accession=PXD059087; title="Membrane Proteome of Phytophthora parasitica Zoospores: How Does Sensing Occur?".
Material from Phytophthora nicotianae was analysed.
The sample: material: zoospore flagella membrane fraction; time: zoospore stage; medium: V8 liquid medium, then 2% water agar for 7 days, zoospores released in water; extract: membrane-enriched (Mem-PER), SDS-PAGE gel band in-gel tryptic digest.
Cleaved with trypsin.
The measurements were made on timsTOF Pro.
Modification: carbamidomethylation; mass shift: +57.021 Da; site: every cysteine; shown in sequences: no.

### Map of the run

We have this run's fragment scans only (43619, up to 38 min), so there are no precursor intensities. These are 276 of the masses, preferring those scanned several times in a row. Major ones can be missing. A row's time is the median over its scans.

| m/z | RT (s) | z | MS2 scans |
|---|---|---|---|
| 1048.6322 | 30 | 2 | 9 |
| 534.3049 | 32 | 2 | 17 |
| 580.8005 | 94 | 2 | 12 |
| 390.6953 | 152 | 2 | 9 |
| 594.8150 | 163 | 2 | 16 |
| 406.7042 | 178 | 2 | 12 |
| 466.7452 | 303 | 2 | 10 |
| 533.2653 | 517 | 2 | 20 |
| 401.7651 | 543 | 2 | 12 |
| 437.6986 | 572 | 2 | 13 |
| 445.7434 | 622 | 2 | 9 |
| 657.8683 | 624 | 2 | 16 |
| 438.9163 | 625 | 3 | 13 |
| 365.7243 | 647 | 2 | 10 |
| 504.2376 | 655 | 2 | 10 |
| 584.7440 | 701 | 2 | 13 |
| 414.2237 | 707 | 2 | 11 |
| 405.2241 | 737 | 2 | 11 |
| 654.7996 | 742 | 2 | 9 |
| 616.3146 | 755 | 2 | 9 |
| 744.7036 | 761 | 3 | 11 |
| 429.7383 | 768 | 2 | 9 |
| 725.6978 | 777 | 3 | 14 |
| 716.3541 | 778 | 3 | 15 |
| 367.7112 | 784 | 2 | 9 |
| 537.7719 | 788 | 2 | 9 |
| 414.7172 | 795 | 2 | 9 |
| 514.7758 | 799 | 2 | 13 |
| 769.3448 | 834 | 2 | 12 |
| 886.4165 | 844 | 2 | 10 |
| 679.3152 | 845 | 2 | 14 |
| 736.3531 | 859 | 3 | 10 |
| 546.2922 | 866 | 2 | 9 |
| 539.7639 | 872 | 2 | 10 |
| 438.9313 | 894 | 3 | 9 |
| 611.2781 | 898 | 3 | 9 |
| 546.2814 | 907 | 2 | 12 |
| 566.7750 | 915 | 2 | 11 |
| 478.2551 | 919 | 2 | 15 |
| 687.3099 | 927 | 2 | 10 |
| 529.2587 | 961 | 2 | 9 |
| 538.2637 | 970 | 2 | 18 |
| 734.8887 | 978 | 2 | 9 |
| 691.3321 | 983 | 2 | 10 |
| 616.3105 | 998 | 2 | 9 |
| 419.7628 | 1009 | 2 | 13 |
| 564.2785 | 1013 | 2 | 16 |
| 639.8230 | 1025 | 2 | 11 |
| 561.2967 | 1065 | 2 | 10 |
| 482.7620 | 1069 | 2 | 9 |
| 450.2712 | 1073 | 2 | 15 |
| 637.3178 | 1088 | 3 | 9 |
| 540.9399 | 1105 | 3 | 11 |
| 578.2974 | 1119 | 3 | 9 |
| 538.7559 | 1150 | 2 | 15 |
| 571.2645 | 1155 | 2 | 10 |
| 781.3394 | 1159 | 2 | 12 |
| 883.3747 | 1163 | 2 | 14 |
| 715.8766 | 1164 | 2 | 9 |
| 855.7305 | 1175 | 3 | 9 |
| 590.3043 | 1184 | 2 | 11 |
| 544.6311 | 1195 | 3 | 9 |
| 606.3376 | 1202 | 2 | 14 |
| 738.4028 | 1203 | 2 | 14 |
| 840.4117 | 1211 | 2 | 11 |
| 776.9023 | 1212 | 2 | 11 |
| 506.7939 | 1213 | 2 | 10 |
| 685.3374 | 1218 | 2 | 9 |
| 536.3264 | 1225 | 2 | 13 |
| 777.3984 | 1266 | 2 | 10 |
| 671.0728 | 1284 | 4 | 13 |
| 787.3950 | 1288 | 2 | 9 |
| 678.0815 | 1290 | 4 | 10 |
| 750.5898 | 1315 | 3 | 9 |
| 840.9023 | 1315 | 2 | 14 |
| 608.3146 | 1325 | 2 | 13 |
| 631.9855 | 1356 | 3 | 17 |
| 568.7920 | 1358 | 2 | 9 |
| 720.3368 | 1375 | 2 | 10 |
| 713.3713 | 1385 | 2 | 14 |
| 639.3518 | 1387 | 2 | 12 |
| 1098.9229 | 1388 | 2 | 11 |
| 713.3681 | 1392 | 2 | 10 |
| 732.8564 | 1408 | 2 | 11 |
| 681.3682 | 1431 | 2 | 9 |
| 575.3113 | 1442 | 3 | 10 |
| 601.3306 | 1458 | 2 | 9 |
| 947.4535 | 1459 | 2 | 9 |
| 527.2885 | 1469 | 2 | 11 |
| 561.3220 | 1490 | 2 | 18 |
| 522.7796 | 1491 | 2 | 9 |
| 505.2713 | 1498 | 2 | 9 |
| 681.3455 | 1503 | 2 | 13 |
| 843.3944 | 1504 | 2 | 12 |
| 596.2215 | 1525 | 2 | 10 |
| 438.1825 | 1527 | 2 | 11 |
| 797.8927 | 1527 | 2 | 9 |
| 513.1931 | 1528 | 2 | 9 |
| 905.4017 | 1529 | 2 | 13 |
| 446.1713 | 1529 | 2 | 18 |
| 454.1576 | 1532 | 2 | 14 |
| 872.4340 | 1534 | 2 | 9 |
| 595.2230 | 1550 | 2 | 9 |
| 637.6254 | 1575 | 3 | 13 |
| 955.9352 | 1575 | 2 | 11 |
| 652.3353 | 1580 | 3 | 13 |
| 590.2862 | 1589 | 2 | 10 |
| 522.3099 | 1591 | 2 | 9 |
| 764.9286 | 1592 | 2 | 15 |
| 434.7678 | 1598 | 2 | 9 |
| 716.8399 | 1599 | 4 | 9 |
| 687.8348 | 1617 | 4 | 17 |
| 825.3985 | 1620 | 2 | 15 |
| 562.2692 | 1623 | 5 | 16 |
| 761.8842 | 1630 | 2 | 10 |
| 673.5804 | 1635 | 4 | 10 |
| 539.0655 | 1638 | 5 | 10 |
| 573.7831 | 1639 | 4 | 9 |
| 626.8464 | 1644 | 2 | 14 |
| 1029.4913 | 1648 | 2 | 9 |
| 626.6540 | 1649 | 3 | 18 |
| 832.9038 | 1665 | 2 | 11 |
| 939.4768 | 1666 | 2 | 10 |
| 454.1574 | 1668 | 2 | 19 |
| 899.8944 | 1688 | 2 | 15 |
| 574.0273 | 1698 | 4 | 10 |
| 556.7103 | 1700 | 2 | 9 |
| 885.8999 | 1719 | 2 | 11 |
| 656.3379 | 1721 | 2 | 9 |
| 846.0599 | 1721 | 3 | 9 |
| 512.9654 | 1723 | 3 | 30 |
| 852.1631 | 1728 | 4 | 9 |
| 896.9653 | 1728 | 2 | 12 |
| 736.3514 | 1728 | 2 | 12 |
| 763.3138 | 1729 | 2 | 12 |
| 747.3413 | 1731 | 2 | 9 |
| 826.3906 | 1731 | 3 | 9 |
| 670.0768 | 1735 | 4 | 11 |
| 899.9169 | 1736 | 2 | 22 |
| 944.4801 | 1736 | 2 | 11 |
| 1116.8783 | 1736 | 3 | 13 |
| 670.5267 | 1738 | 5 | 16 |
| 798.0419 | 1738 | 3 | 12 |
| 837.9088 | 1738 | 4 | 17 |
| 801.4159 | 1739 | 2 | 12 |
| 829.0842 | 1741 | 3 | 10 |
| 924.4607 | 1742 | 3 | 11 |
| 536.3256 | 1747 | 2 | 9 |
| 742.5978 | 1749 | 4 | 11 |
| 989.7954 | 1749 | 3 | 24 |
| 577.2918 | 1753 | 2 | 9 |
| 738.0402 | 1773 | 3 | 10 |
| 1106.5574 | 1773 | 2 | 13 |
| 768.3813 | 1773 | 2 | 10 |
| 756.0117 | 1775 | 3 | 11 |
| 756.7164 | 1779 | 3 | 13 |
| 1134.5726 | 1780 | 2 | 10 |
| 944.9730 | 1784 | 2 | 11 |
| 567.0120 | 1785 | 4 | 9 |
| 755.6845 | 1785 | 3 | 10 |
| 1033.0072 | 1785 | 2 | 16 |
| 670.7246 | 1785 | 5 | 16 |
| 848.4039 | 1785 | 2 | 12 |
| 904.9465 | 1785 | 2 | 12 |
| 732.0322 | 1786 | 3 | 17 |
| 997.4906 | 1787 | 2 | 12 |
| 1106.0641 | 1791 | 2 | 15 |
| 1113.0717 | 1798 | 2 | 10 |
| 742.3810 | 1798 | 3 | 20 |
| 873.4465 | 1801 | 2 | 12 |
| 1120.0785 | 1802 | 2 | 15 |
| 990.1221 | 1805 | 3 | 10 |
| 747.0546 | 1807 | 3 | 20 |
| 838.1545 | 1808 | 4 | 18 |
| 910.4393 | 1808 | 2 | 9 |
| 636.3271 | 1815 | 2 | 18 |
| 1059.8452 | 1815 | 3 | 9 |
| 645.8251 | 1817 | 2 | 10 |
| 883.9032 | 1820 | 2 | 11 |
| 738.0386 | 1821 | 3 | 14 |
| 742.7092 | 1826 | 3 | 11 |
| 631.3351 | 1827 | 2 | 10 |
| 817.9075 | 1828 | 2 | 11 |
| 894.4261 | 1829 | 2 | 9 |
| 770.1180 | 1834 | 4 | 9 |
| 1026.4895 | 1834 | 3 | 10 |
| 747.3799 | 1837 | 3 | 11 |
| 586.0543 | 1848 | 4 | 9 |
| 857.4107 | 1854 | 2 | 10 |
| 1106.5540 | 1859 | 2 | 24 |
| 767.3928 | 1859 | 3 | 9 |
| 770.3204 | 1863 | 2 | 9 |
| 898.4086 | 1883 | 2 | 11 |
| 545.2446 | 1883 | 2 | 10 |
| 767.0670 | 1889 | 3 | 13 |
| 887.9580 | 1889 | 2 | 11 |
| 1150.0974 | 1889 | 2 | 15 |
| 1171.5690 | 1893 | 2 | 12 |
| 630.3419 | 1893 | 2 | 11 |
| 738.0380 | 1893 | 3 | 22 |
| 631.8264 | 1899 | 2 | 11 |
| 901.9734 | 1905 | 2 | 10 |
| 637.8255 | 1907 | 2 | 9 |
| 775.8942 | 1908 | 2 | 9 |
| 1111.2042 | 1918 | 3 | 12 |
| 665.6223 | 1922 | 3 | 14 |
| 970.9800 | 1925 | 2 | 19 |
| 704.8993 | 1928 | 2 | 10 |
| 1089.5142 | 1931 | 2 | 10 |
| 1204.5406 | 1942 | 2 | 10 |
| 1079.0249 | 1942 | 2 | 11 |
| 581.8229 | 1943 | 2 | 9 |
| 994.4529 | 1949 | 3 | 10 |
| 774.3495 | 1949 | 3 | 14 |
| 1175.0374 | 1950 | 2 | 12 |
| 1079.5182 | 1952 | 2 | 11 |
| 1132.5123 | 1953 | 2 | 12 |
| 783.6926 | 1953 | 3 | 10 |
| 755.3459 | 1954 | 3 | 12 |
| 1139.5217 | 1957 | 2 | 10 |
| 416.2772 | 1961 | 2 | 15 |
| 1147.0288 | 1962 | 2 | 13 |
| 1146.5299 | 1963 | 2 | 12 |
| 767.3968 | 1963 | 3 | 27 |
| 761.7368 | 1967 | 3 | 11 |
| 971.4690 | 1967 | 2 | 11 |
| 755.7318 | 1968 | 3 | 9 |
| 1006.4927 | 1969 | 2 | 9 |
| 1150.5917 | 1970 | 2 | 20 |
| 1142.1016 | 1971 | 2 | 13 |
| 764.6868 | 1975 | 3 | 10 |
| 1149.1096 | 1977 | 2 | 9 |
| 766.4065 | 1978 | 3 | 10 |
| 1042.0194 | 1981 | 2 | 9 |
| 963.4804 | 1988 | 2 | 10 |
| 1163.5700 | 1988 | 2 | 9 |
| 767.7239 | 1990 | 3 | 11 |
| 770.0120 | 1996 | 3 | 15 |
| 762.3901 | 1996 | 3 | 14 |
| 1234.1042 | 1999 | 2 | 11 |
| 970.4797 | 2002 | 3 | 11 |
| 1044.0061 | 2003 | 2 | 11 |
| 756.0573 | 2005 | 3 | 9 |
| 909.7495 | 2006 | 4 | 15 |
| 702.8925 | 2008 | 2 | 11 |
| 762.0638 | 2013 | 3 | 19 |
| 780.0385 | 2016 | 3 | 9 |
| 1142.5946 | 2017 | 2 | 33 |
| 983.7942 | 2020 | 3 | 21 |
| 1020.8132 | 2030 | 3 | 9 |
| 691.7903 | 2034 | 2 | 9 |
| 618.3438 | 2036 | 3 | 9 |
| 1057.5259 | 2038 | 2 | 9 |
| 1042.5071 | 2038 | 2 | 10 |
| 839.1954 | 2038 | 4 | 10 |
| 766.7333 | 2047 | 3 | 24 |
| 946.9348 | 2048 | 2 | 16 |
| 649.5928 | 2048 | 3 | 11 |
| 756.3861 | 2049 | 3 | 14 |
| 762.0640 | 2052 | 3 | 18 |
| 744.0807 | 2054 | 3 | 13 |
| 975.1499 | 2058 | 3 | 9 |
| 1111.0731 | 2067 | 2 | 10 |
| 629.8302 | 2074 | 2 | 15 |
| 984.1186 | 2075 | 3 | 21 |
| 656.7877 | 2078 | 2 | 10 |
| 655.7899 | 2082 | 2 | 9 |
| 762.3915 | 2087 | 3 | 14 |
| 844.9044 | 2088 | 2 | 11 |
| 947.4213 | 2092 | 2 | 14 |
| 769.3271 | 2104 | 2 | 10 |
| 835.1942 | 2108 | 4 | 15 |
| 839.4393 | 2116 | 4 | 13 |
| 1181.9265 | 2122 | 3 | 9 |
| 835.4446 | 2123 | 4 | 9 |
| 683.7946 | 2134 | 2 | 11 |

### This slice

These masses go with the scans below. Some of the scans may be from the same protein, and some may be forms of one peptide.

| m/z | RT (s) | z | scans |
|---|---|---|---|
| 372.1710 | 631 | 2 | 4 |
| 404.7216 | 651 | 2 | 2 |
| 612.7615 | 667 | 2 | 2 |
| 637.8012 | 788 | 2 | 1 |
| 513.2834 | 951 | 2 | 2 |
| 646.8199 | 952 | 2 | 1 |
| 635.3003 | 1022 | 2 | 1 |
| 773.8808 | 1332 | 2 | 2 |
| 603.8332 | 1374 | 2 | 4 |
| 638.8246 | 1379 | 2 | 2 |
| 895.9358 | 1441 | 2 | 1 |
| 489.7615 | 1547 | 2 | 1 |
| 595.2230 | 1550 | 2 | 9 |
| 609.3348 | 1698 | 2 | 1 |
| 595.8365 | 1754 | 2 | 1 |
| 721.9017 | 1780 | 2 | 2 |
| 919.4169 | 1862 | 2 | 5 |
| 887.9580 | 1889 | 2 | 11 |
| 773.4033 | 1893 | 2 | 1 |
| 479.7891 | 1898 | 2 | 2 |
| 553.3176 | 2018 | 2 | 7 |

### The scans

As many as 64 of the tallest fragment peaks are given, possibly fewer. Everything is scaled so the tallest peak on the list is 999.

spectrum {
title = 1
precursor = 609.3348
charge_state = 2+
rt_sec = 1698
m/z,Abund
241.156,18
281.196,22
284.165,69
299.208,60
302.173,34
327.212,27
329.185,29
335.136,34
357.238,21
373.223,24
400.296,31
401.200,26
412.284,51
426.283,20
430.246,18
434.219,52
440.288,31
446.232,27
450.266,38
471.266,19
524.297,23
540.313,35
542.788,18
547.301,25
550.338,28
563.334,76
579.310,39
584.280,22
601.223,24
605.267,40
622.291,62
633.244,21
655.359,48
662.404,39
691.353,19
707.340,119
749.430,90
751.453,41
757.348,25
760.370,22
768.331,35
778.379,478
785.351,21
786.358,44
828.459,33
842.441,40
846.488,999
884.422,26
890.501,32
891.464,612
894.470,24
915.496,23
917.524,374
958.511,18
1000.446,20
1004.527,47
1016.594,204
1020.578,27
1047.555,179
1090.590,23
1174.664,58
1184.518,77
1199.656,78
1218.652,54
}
Possible sequences:
1. GLGVIACIGETK (99%)
From: glyceraldehyde-3-phosphate dehydrogenase (phosphorylating) (AM587_10015140, A0A0W8BFY8)
Ions assigned:
434.219  y4
440.288  b5
446.232  y8 2+
547.301  y5
707.340  y6
760.370  y7-H2O
778.379  y7
891.464  y8
1047.555  y10

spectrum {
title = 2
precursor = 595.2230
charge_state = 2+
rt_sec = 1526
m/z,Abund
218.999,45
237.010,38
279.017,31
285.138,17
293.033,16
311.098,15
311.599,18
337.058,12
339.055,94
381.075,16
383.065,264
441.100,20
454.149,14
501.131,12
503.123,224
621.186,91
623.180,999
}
Possible sequences: unidentified

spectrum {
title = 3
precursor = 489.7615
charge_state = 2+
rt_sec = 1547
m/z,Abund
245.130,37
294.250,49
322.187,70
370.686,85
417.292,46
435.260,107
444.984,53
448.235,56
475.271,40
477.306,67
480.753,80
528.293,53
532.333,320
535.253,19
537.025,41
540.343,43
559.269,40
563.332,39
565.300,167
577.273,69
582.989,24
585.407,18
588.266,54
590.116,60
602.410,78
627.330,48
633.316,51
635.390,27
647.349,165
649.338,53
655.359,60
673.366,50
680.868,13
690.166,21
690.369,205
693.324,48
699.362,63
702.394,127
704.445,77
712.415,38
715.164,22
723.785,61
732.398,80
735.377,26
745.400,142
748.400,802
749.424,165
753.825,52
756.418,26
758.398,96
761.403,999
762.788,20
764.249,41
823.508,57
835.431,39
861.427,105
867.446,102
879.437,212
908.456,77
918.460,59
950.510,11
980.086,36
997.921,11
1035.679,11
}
Possible sequences:
1. VMTDPIFR (90%)
From: DnaJ subfamily C member 13 (AM587_10012334, A0A0W8DTD0)
Ions assigned:
322.187  y2
480.753  prec-H2O 2+
647.349  y5
748.400  y6
861.427  y7-H2O
879.437  y7

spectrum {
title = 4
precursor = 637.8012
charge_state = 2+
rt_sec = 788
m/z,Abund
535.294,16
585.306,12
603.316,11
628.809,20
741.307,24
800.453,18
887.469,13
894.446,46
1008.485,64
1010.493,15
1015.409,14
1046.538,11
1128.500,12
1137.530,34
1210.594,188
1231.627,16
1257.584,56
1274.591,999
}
Possible sequences:
1. HENPFDM[+15.9949]QIK (90%)
From: Ras-related protein Rab-1 (AM587_10017679, W2GLB2)
Ions assigned:
535.294  y4
894.446  y7
1008.485  y8
1015.409  b8
1128.500  b9
1137.530  y9
1274.591  prec

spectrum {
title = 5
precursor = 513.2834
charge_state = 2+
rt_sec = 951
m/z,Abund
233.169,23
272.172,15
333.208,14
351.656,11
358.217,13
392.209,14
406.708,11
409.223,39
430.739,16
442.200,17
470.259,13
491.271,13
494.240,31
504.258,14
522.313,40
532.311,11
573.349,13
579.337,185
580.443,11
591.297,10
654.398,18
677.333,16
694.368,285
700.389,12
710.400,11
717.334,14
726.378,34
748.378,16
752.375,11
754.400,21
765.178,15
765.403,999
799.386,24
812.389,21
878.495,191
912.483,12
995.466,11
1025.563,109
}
Possible sequences:
1. FLADGLHPR (99%)
From: T-complex protein 1, zeta subunit (L914_18372, W2MGC9)
Ions assigned:
233.169  a2
272.172  y2
392.209  y3-NH3
409.223  y3
430.739  y8-H2O 2+
522.313  y4
579.337  y5
677.333  y6-NH3
694.368  y6
748.378  y7-NH3
754.400  b7
765.403  y7
878.495  y8

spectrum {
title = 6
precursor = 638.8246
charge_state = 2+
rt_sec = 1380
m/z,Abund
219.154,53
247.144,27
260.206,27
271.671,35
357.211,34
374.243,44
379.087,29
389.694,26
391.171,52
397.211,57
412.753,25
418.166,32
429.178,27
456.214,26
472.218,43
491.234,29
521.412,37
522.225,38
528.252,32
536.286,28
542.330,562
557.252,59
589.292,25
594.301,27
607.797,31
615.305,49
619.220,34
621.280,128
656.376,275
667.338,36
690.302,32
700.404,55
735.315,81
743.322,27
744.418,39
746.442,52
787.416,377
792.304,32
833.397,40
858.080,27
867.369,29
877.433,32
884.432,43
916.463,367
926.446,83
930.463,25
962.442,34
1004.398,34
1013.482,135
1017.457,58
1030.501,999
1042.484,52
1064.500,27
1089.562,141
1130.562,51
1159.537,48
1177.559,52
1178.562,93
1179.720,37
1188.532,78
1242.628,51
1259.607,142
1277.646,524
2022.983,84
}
Possible sequences:
1. VFNEMNPANIK (99%)
From: glyceraldehyde-3-phosphate dehydrogenase (phosphorylating) (AM587_10015140, A0A0W8BFY8)
Ions assigned:
219.154  a2
247.144  b2
271.671  y5 2+
357.211  y3-NH3
374.243  y3
472.218  b4-H2O
542.330  y5
589.292  y10 2+
621.280  b5
656.376  y6
735.315  b6
787.416  y7
916.463  y8
1013.482  y9-NH3
1017.457  b9
1030.501  y9
1159.537  y10-H2O
1177.559  y10

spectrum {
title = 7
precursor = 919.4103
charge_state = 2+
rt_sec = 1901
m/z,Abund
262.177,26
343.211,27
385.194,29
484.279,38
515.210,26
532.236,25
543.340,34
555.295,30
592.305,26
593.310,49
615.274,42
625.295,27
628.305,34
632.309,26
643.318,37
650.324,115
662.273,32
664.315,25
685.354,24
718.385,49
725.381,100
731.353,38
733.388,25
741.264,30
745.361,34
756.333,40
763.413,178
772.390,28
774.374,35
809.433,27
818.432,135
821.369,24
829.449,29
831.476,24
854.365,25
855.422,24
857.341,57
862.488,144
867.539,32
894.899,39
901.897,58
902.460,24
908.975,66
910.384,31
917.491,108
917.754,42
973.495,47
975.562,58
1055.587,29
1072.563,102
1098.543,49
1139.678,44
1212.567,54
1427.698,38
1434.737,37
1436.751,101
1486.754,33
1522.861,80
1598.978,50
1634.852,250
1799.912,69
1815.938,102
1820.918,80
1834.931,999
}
Possible sequences: none found
Seems to contain ions of: TVLSTNDEIVLGSYAPR/2 at m/z 917.99, with y3 343.211, y6 650.324, b7 731.353, y7 763.413, y9 975.562

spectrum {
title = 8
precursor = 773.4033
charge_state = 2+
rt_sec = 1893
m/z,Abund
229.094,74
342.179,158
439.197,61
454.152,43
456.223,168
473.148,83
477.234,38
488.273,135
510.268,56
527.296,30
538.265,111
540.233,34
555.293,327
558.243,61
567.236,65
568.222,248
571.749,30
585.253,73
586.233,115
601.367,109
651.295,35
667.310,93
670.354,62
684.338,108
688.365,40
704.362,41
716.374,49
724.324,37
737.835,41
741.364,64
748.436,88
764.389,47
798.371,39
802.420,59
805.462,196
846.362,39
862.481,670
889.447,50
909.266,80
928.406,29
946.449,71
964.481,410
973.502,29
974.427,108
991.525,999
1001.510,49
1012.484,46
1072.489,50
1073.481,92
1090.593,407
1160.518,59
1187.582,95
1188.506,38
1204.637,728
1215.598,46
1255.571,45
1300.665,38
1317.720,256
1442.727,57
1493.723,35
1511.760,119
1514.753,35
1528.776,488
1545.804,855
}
Possible sequences:
1. NNINVEGGFIEIAR (99%)
From: Ras-related protein Rab-1 (AM587_10017679, W2GLB2)
Ions assigned:
229.094  b2
342.179  b3
439.197  b4-NH3
456.223  b4
527.296  a5
538.265  b5-NH3
555.293  b5
601.367  y5
667.310  b6-NH3
684.338  b6
716.374  y13 2+
724.324  b7-NH3
741.364  b7
748.436  y6
764.389  prec-H2O 2+
798.371  b8
805.462  y7
862.481  y8
928.406  b9-NH3
973.502  y9-H2O
991.525  y9
1090.593  y10
1187.582  b11
1204.637  y11
1300.665  b12
1317.720  y12
1545.804  prec

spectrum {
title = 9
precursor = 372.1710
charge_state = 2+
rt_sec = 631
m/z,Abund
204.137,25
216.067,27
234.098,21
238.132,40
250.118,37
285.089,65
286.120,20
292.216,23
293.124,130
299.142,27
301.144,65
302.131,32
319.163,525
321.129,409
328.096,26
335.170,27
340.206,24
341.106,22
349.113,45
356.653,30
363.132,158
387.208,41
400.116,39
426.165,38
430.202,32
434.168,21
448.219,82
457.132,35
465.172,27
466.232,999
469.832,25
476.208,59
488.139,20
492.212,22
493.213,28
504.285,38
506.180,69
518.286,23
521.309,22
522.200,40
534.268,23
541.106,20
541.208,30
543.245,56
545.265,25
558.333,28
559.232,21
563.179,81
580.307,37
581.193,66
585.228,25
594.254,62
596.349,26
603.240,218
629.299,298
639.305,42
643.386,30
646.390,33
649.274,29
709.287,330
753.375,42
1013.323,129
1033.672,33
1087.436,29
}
Possible sequences: no reliable match

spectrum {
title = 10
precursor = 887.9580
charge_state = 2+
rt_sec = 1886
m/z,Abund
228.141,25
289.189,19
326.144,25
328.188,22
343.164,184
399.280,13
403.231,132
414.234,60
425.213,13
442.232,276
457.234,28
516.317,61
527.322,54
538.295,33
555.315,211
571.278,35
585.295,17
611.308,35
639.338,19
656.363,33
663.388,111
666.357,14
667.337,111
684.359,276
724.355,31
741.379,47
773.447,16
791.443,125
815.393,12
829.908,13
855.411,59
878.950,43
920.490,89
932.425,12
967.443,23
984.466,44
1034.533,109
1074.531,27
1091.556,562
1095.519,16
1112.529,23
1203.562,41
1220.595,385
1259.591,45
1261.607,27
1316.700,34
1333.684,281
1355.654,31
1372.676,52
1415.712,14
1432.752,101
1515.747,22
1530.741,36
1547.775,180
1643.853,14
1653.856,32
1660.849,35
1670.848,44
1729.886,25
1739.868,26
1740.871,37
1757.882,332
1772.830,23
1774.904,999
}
Possible sequences:
1. ARDVLADMAEMQRLR (60%)
2. something else (40%)
From: PAP/OAS1 substrate-binding-related domain-containing protein (L915_14944, W2GAC8), if the peptide is right
Ions assigned:
228.141  b2
326.144  b3-NH3
328.188  internal DVL
425.213  b4-NH3
538.295  b5-NH3
555.315  b5
667.337  y11 2+
724.355  b7-NH3
741.379  b7
855.411  b8-NH3
878.950  prec-H2O 2+
1034.533  y8
1203.562  b11
1220.595  y10
1333.684  y11
1415.712  y12-NH3
1432.752  y12
1530.741  y13-NH3
1547.775  y13
1774.904  prec

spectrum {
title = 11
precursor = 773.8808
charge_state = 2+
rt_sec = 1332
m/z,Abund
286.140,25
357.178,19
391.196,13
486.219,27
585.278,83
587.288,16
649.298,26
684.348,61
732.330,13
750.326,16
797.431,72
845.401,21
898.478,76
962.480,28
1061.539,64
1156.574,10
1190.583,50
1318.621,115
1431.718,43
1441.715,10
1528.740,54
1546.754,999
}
Possible sequences:
1. DLGAEYTLVGHSER (99%)
From: glyceraldehyde-3-phosphate dehydrogenase (phosphorylating) (AM587_10015140, A0A0W8BFY8)
Ions assigned:
286.140  b3
357.178  b4
391.196  y3
486.219  b5
585.278  y5
587.288  y10-NH3 2+
684.348  y6
732.330  b7-H2O
750.326  b7
797.431  y7
845.401  b8-H2O
898.478  y8
962.480  b9
1061.539  y9
1156.574  b11
1190.583  y10
1318.621  y12
1431.718  y13
1546.754  prec

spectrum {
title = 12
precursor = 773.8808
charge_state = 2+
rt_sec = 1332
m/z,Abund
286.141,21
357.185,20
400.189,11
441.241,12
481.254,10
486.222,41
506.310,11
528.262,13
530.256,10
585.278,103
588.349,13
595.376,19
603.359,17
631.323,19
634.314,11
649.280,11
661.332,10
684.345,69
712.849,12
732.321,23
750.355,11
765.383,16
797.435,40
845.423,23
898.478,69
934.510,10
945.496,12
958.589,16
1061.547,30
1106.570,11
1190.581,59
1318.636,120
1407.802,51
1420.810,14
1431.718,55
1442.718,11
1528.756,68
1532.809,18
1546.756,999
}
The same precursor as scan 11 and at about the same time. Recurring here: that scan's y5, y6, y7, y8, y9, y10, y12 and y13.
Possible sequences:
1. DLGAEYTLVGHSER (99%)
From: glyceraldehyde-3-phosphate dehydrogenase (phosphorylating) (AM587_10015140, A0A0W8BFY8)
Ions assigned:
286.141  b3
486.222  b5
528.262  y4
585.278  y5
631.323  y11 2+
649.280  b6
684.345  y6
732.321  b7-H2O
797.435  y7
898.478  y8
1061.547  y9
1190.581  y10
1318.636  y12
1431.718  y13
1546.756  prec

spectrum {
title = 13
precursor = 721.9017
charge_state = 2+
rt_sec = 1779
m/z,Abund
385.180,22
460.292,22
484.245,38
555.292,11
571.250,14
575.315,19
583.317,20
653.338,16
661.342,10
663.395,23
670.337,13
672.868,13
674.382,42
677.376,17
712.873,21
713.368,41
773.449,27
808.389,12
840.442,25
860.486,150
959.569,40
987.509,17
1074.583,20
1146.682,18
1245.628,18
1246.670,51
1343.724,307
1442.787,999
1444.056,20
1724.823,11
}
Possible sequences:
1. VPTADVSVVDLTAR (99%)
From: glyceraldehyde-3-phosphate dehydrogenase (phosphorylating) (AM587_10015140, A0A0W8BFY8)
Ions assigned:
460.292  y4
484.245  b5
575.315  y5
583.317  b6
670.337  b7
674.382  y6
773.449  y7
860.486  y8
959.569  y9
1074.583  y10
1246.670  y12
1343.724  y13
1442.787  prec

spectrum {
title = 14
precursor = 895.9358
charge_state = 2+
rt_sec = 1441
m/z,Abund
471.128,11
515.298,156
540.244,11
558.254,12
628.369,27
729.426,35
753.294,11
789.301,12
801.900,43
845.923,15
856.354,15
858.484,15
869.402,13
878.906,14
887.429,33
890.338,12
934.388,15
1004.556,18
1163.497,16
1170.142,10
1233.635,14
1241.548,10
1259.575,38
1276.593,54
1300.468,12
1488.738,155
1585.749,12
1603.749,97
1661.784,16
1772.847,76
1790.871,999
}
Possible sequences:
1. TSNPSANDFQTLPVGSR (99%)
From: Orotidine 5'-phosphate decarboxylase (L914_09918, W2NAH4)
Ions assigned:
515.298  y5
540.244  b6-H2O
558.254  b6
628.369  y6
729.426  y7
801.900  y15 2+
887.429  prec-NH3 2+
934.388  b9
1004.556  y9
1163.497  b11
1233.635  y11
1259.575  b12-NH3
1276.593  b12
1488.738  y14
1585.749  y15-NH3
1790.871  prec

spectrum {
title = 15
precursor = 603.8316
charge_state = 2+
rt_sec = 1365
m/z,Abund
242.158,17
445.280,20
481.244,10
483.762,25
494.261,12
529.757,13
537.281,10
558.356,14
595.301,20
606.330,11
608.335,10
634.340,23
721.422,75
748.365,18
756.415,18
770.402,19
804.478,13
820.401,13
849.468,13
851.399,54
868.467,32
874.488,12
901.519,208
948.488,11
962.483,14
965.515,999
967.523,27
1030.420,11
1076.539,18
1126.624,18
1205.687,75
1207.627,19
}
Possible sequences:
1. LQPM[+15.9949]YILNAK (99%)
From: Uncharacterized protein (L914_18551, W2MDC9)
Ions assigned:
445.280  y4
558.356  y5
721.422  y6
868.467  y7
901.519  y8-CH4SO
948.488  y8-NH3
965.515  y8
1076.539  y9-NH3

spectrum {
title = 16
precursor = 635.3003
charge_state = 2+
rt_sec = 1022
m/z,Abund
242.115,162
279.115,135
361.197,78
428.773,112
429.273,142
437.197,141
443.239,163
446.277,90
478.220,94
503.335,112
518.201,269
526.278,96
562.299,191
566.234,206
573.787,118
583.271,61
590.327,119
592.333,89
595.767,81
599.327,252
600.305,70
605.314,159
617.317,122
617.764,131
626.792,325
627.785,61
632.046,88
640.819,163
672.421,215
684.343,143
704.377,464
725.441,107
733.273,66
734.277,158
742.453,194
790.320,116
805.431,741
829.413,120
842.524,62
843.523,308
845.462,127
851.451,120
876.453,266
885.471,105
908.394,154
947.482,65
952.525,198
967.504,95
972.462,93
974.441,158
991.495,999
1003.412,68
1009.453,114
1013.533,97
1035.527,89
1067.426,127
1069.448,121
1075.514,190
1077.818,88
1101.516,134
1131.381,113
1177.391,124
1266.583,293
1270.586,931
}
Possible sequences:
1. MFDATNSGAISR (99%)
From: Serine/threonine-protein phosphatase (AM587_10012072, A0A0W8DX89)
Ions assigned:
279.115  b2
446.277  y4
566.234  b5
590.327  y6
626.792  prec-NH3 2+
704.377  y7
805.431  y8
876.453  y9
974.441  y10-NH3
991.495  y10

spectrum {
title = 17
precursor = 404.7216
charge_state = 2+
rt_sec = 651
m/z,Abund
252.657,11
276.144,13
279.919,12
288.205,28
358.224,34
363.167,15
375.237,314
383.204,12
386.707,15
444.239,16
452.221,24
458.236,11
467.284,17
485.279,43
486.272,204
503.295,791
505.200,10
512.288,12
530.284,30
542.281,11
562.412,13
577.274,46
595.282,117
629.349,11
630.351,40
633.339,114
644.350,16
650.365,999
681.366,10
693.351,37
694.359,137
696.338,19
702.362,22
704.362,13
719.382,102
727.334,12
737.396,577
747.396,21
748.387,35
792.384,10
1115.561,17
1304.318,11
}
Possible sequences:
1. ASFQSIR (99%)
From: Ras-related protein Rab-1 (AM587_10017679, W2GLB2)
Ions assigned:
288.205  y2
363.167  internal SFQ
375.237  y3
485.279  y4-H2O
486.272  y4-NH3
503.295  y4
633.339  y5-NH3
650.365  y5
719.382  y6-H2O
737.396  y6

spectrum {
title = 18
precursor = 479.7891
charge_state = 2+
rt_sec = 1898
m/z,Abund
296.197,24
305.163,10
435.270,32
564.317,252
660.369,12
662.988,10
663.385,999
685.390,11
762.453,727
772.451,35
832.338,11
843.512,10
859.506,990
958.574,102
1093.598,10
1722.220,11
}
Possible sequences:
1. VPVVELFR (99%)
From: DnaJ subfamily C member 13 (AM587_10012334, A0A0W8DTD0)
Ions assigned:
296.197  b3
305.163  y2-NH3
435.270  y3
564.317  y4
663.385  y5
685.390  internal PVVELF
762.453  y6
859.506  y7
958.574  prec

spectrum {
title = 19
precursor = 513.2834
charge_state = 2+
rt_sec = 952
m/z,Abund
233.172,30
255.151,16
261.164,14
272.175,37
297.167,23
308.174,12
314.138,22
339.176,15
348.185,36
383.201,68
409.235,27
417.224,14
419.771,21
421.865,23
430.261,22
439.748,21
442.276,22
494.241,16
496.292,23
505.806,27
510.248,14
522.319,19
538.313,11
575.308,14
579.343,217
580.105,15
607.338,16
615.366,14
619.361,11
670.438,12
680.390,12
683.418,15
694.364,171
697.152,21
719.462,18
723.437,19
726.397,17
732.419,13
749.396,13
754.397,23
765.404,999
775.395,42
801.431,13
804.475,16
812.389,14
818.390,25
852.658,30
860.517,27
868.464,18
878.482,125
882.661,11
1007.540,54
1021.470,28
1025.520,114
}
The same precursor as scan 5 and at about the same time. Recurring here: scan 5's b7, y2, y4, y5, y6, y7 and y8.
Possible sequences:
1. FLADGLHPR (99%)
From: T-complex protein 1, zeta subunit (L914_18372, W2MGC9)
Ions assigned:
255.151  y2-NH3
261.164  b2
272.175  y2
308.174  internal GLH
339.176  y6-NH3 2+
383.201  y7 2+
409.235  y3
417.224  b8-H2O 2+
439.748  y8 2+
522.319  y4
579.343  y5
694.364  y6
726.397  a7
754.397  b7
765.404  y7
878.482  y8

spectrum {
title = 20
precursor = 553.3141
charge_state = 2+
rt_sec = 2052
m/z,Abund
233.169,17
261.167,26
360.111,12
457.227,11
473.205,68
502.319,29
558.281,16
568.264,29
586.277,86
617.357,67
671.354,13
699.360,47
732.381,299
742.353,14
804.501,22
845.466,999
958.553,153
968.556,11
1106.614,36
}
Possible sequences:
1. FLLDDELIK (90%)
Ions assigned:
233.169  a2
502.319  y4
617.357  y5
732.381  y6
845.466  y7
958.553  y8

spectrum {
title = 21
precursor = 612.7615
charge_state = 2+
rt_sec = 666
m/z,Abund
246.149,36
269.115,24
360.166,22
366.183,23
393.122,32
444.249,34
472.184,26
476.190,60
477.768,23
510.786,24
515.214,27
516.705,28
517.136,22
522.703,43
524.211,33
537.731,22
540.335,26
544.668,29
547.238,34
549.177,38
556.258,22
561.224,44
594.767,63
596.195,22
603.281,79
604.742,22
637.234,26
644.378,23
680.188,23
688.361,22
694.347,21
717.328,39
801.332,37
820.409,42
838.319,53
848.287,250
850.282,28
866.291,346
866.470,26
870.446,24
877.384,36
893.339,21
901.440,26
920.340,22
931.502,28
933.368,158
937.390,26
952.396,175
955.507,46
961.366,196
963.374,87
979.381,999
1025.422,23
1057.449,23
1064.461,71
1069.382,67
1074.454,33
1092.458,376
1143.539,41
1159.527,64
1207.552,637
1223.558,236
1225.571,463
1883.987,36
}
Possible sequences: no confident match

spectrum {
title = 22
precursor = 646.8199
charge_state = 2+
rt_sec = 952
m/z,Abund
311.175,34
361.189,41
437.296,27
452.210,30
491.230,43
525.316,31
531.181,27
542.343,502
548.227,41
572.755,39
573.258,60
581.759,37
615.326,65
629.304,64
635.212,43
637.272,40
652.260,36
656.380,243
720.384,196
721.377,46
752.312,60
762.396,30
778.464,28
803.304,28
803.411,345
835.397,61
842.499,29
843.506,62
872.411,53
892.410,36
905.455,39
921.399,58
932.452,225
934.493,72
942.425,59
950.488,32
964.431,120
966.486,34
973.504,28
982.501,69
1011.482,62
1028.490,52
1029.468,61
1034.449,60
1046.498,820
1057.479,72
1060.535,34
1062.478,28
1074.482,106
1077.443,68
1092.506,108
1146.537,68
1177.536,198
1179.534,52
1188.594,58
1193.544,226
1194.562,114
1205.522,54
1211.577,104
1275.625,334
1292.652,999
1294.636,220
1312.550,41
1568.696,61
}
Relative to scan 6, this peptide measures about 15.99 Da heavier. Recurring here: scan 6's y6. Shifted by that mass: that scan's b5 to 637.272, y7 to 803.411, y8 to 932.452, y9 to 1046.498, y10 to 1193.544.
Possible sequences:
1. VFNEM[+15.9949]NPANIK (99%)
From: glyceraldehyde-3-phosphate dehydrogenase (phosphorylating) (AM587_10015140, A0A0W8BFY8)
Ions assigned:
361.189  b3
637.272  b5
656.380  y6
803.411  y7
932.452  y8
982.501  y9-CH4SO
1028.490  y9-H2O
1029.468  y9-NH3
1046.498  y9
1146.537  b10
1193.544  y10

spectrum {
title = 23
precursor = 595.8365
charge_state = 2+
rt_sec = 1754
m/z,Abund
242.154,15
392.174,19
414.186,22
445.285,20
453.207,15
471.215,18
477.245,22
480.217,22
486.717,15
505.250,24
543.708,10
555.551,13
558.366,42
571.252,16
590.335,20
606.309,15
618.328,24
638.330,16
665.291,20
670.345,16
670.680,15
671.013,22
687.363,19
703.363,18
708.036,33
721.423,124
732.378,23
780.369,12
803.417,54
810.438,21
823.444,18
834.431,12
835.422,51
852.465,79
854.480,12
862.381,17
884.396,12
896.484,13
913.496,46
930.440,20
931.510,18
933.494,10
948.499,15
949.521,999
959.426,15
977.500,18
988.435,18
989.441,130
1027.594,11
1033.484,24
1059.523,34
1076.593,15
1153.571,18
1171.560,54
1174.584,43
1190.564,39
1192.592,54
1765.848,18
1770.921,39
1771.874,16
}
Relative to scan 15, this peptide measures about 15.99 Da lighter. The peaks in common include scan 15's y4, y5 and y6. Shifted by that mass: that scan's y7 to 852.465, y8 to 949.521.
Possible sequences:
1. LQPMYILNAK (99%)
From: Uncharacterized protein (L914_18551, W2MDC9)
Ions assigned:
242.154  b2
445.285  y4
505.250  internal PMYI
558.366  y5
721.423  y6
732.378  internal PMYILN
835.422  y7-NH3
852.465  y7
949.521  y8

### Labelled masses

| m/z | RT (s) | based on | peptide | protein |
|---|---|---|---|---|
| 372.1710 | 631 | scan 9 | no label | - |
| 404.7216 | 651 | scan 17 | ASFQSIR | Ras-related protein Rab-1 (W2GLB2) |
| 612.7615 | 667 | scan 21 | no label | - |
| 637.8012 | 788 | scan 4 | HENPFDM[+15.9949]QIK | Ras-related protein Rab-1 (W2GLB2) |
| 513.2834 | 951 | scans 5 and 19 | FLADGLHPR | T-complex protein 1, zeta subunit (W2MGC9) |
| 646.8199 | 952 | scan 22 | VFNEM[+15.9949]NPANIK | glyceraldehyde-3-phosphate dehydrogenase (phosphorylating) (A0A0W8BFY8) |
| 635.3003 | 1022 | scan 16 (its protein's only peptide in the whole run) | MFDATNSGAISR | Serine/threonine-protein phosphatase (A0A0W8DX89) (rests on one peptide) |
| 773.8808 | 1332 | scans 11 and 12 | DLGAEYTLVGHSER | glyceraldehyde-3-phosphate dehydrogenase (phosphorylating) (A0A0W8BFY8) |
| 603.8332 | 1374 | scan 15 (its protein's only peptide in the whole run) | LQPM[+15.9949]YILNAK | Uncharacterized protein (W2MDC9) (rests on one peptide) |
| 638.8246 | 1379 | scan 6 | VFNEMNPANIK | glyceraldehyde-3-phosphate dehydrogenase (phosphorylating) (A0A0W8BFY8) |
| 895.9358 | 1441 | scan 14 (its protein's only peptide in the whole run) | TSNPSANDFQTLPVGSR | Orotidine 5'-phosphate decarboxylase (W2NAH4) (rests on one peptide) |
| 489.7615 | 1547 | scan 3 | VMTDPIFR | DnaJ subfamily C member 13 (A0A0W8DTD0) |
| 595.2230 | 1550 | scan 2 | no label | - |
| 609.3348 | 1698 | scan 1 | GLGVIACIGETK | glyceraldehyde-3-phosphate dehydrogenase (phosphorylating) (A0A0W8BFY8) |
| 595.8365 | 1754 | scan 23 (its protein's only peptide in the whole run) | LQPMYILNAK | Uncharacterized protein (W2MDC9) (rests on one peptide) |
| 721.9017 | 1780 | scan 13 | VPTADVSVVDLTAR | glyceraldehyde-3-phosphate dehydrogenase (phosphorylating) (A0A0W8BFY8) |
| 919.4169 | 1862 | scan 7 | no label | - |
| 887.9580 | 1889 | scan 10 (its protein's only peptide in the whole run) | ARDVLADMAEMQRLR (uncertain) | PAP/OAS1 substrate-binding-related domain-containing protein (W2GAC8), if the peptide is right (rests on one peptide) |
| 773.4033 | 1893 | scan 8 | NNINVEGGFIEIAR | Ras-related protein Rab-1 (W2GLB2) |
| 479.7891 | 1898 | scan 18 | VPVVELFR | DnaJ subfamily C member 13 (A0A0W8DTD0) |
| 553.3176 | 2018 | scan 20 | FLLDDELIK | - |

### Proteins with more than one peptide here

- Scans 1, 6, 11, 12, 13 and 22: 4 peptides of glyceraldehyde-3-phosphate dehydrogenase (phosphorylating) (AM587_10015140, A0A0W8BFY8). These scans cover residues 100-113, 134-145, 343-353 and 502-515 of its 602 residues.
- Scans 3 and 18: 2 peptides of DnaJ subfamily C member 13 (AM587_10012334, A0A0W8DTD0). These scans cover residues 178-185 and 292-299 of its 347 residues.
- Scans 4, 8 and 17: 3 peptides of Ras-related protein Rab-1 (AM587_10017679, W2GLB2). These scans cover residues 4-13, 97-103 and 157-170 of its 202 residues.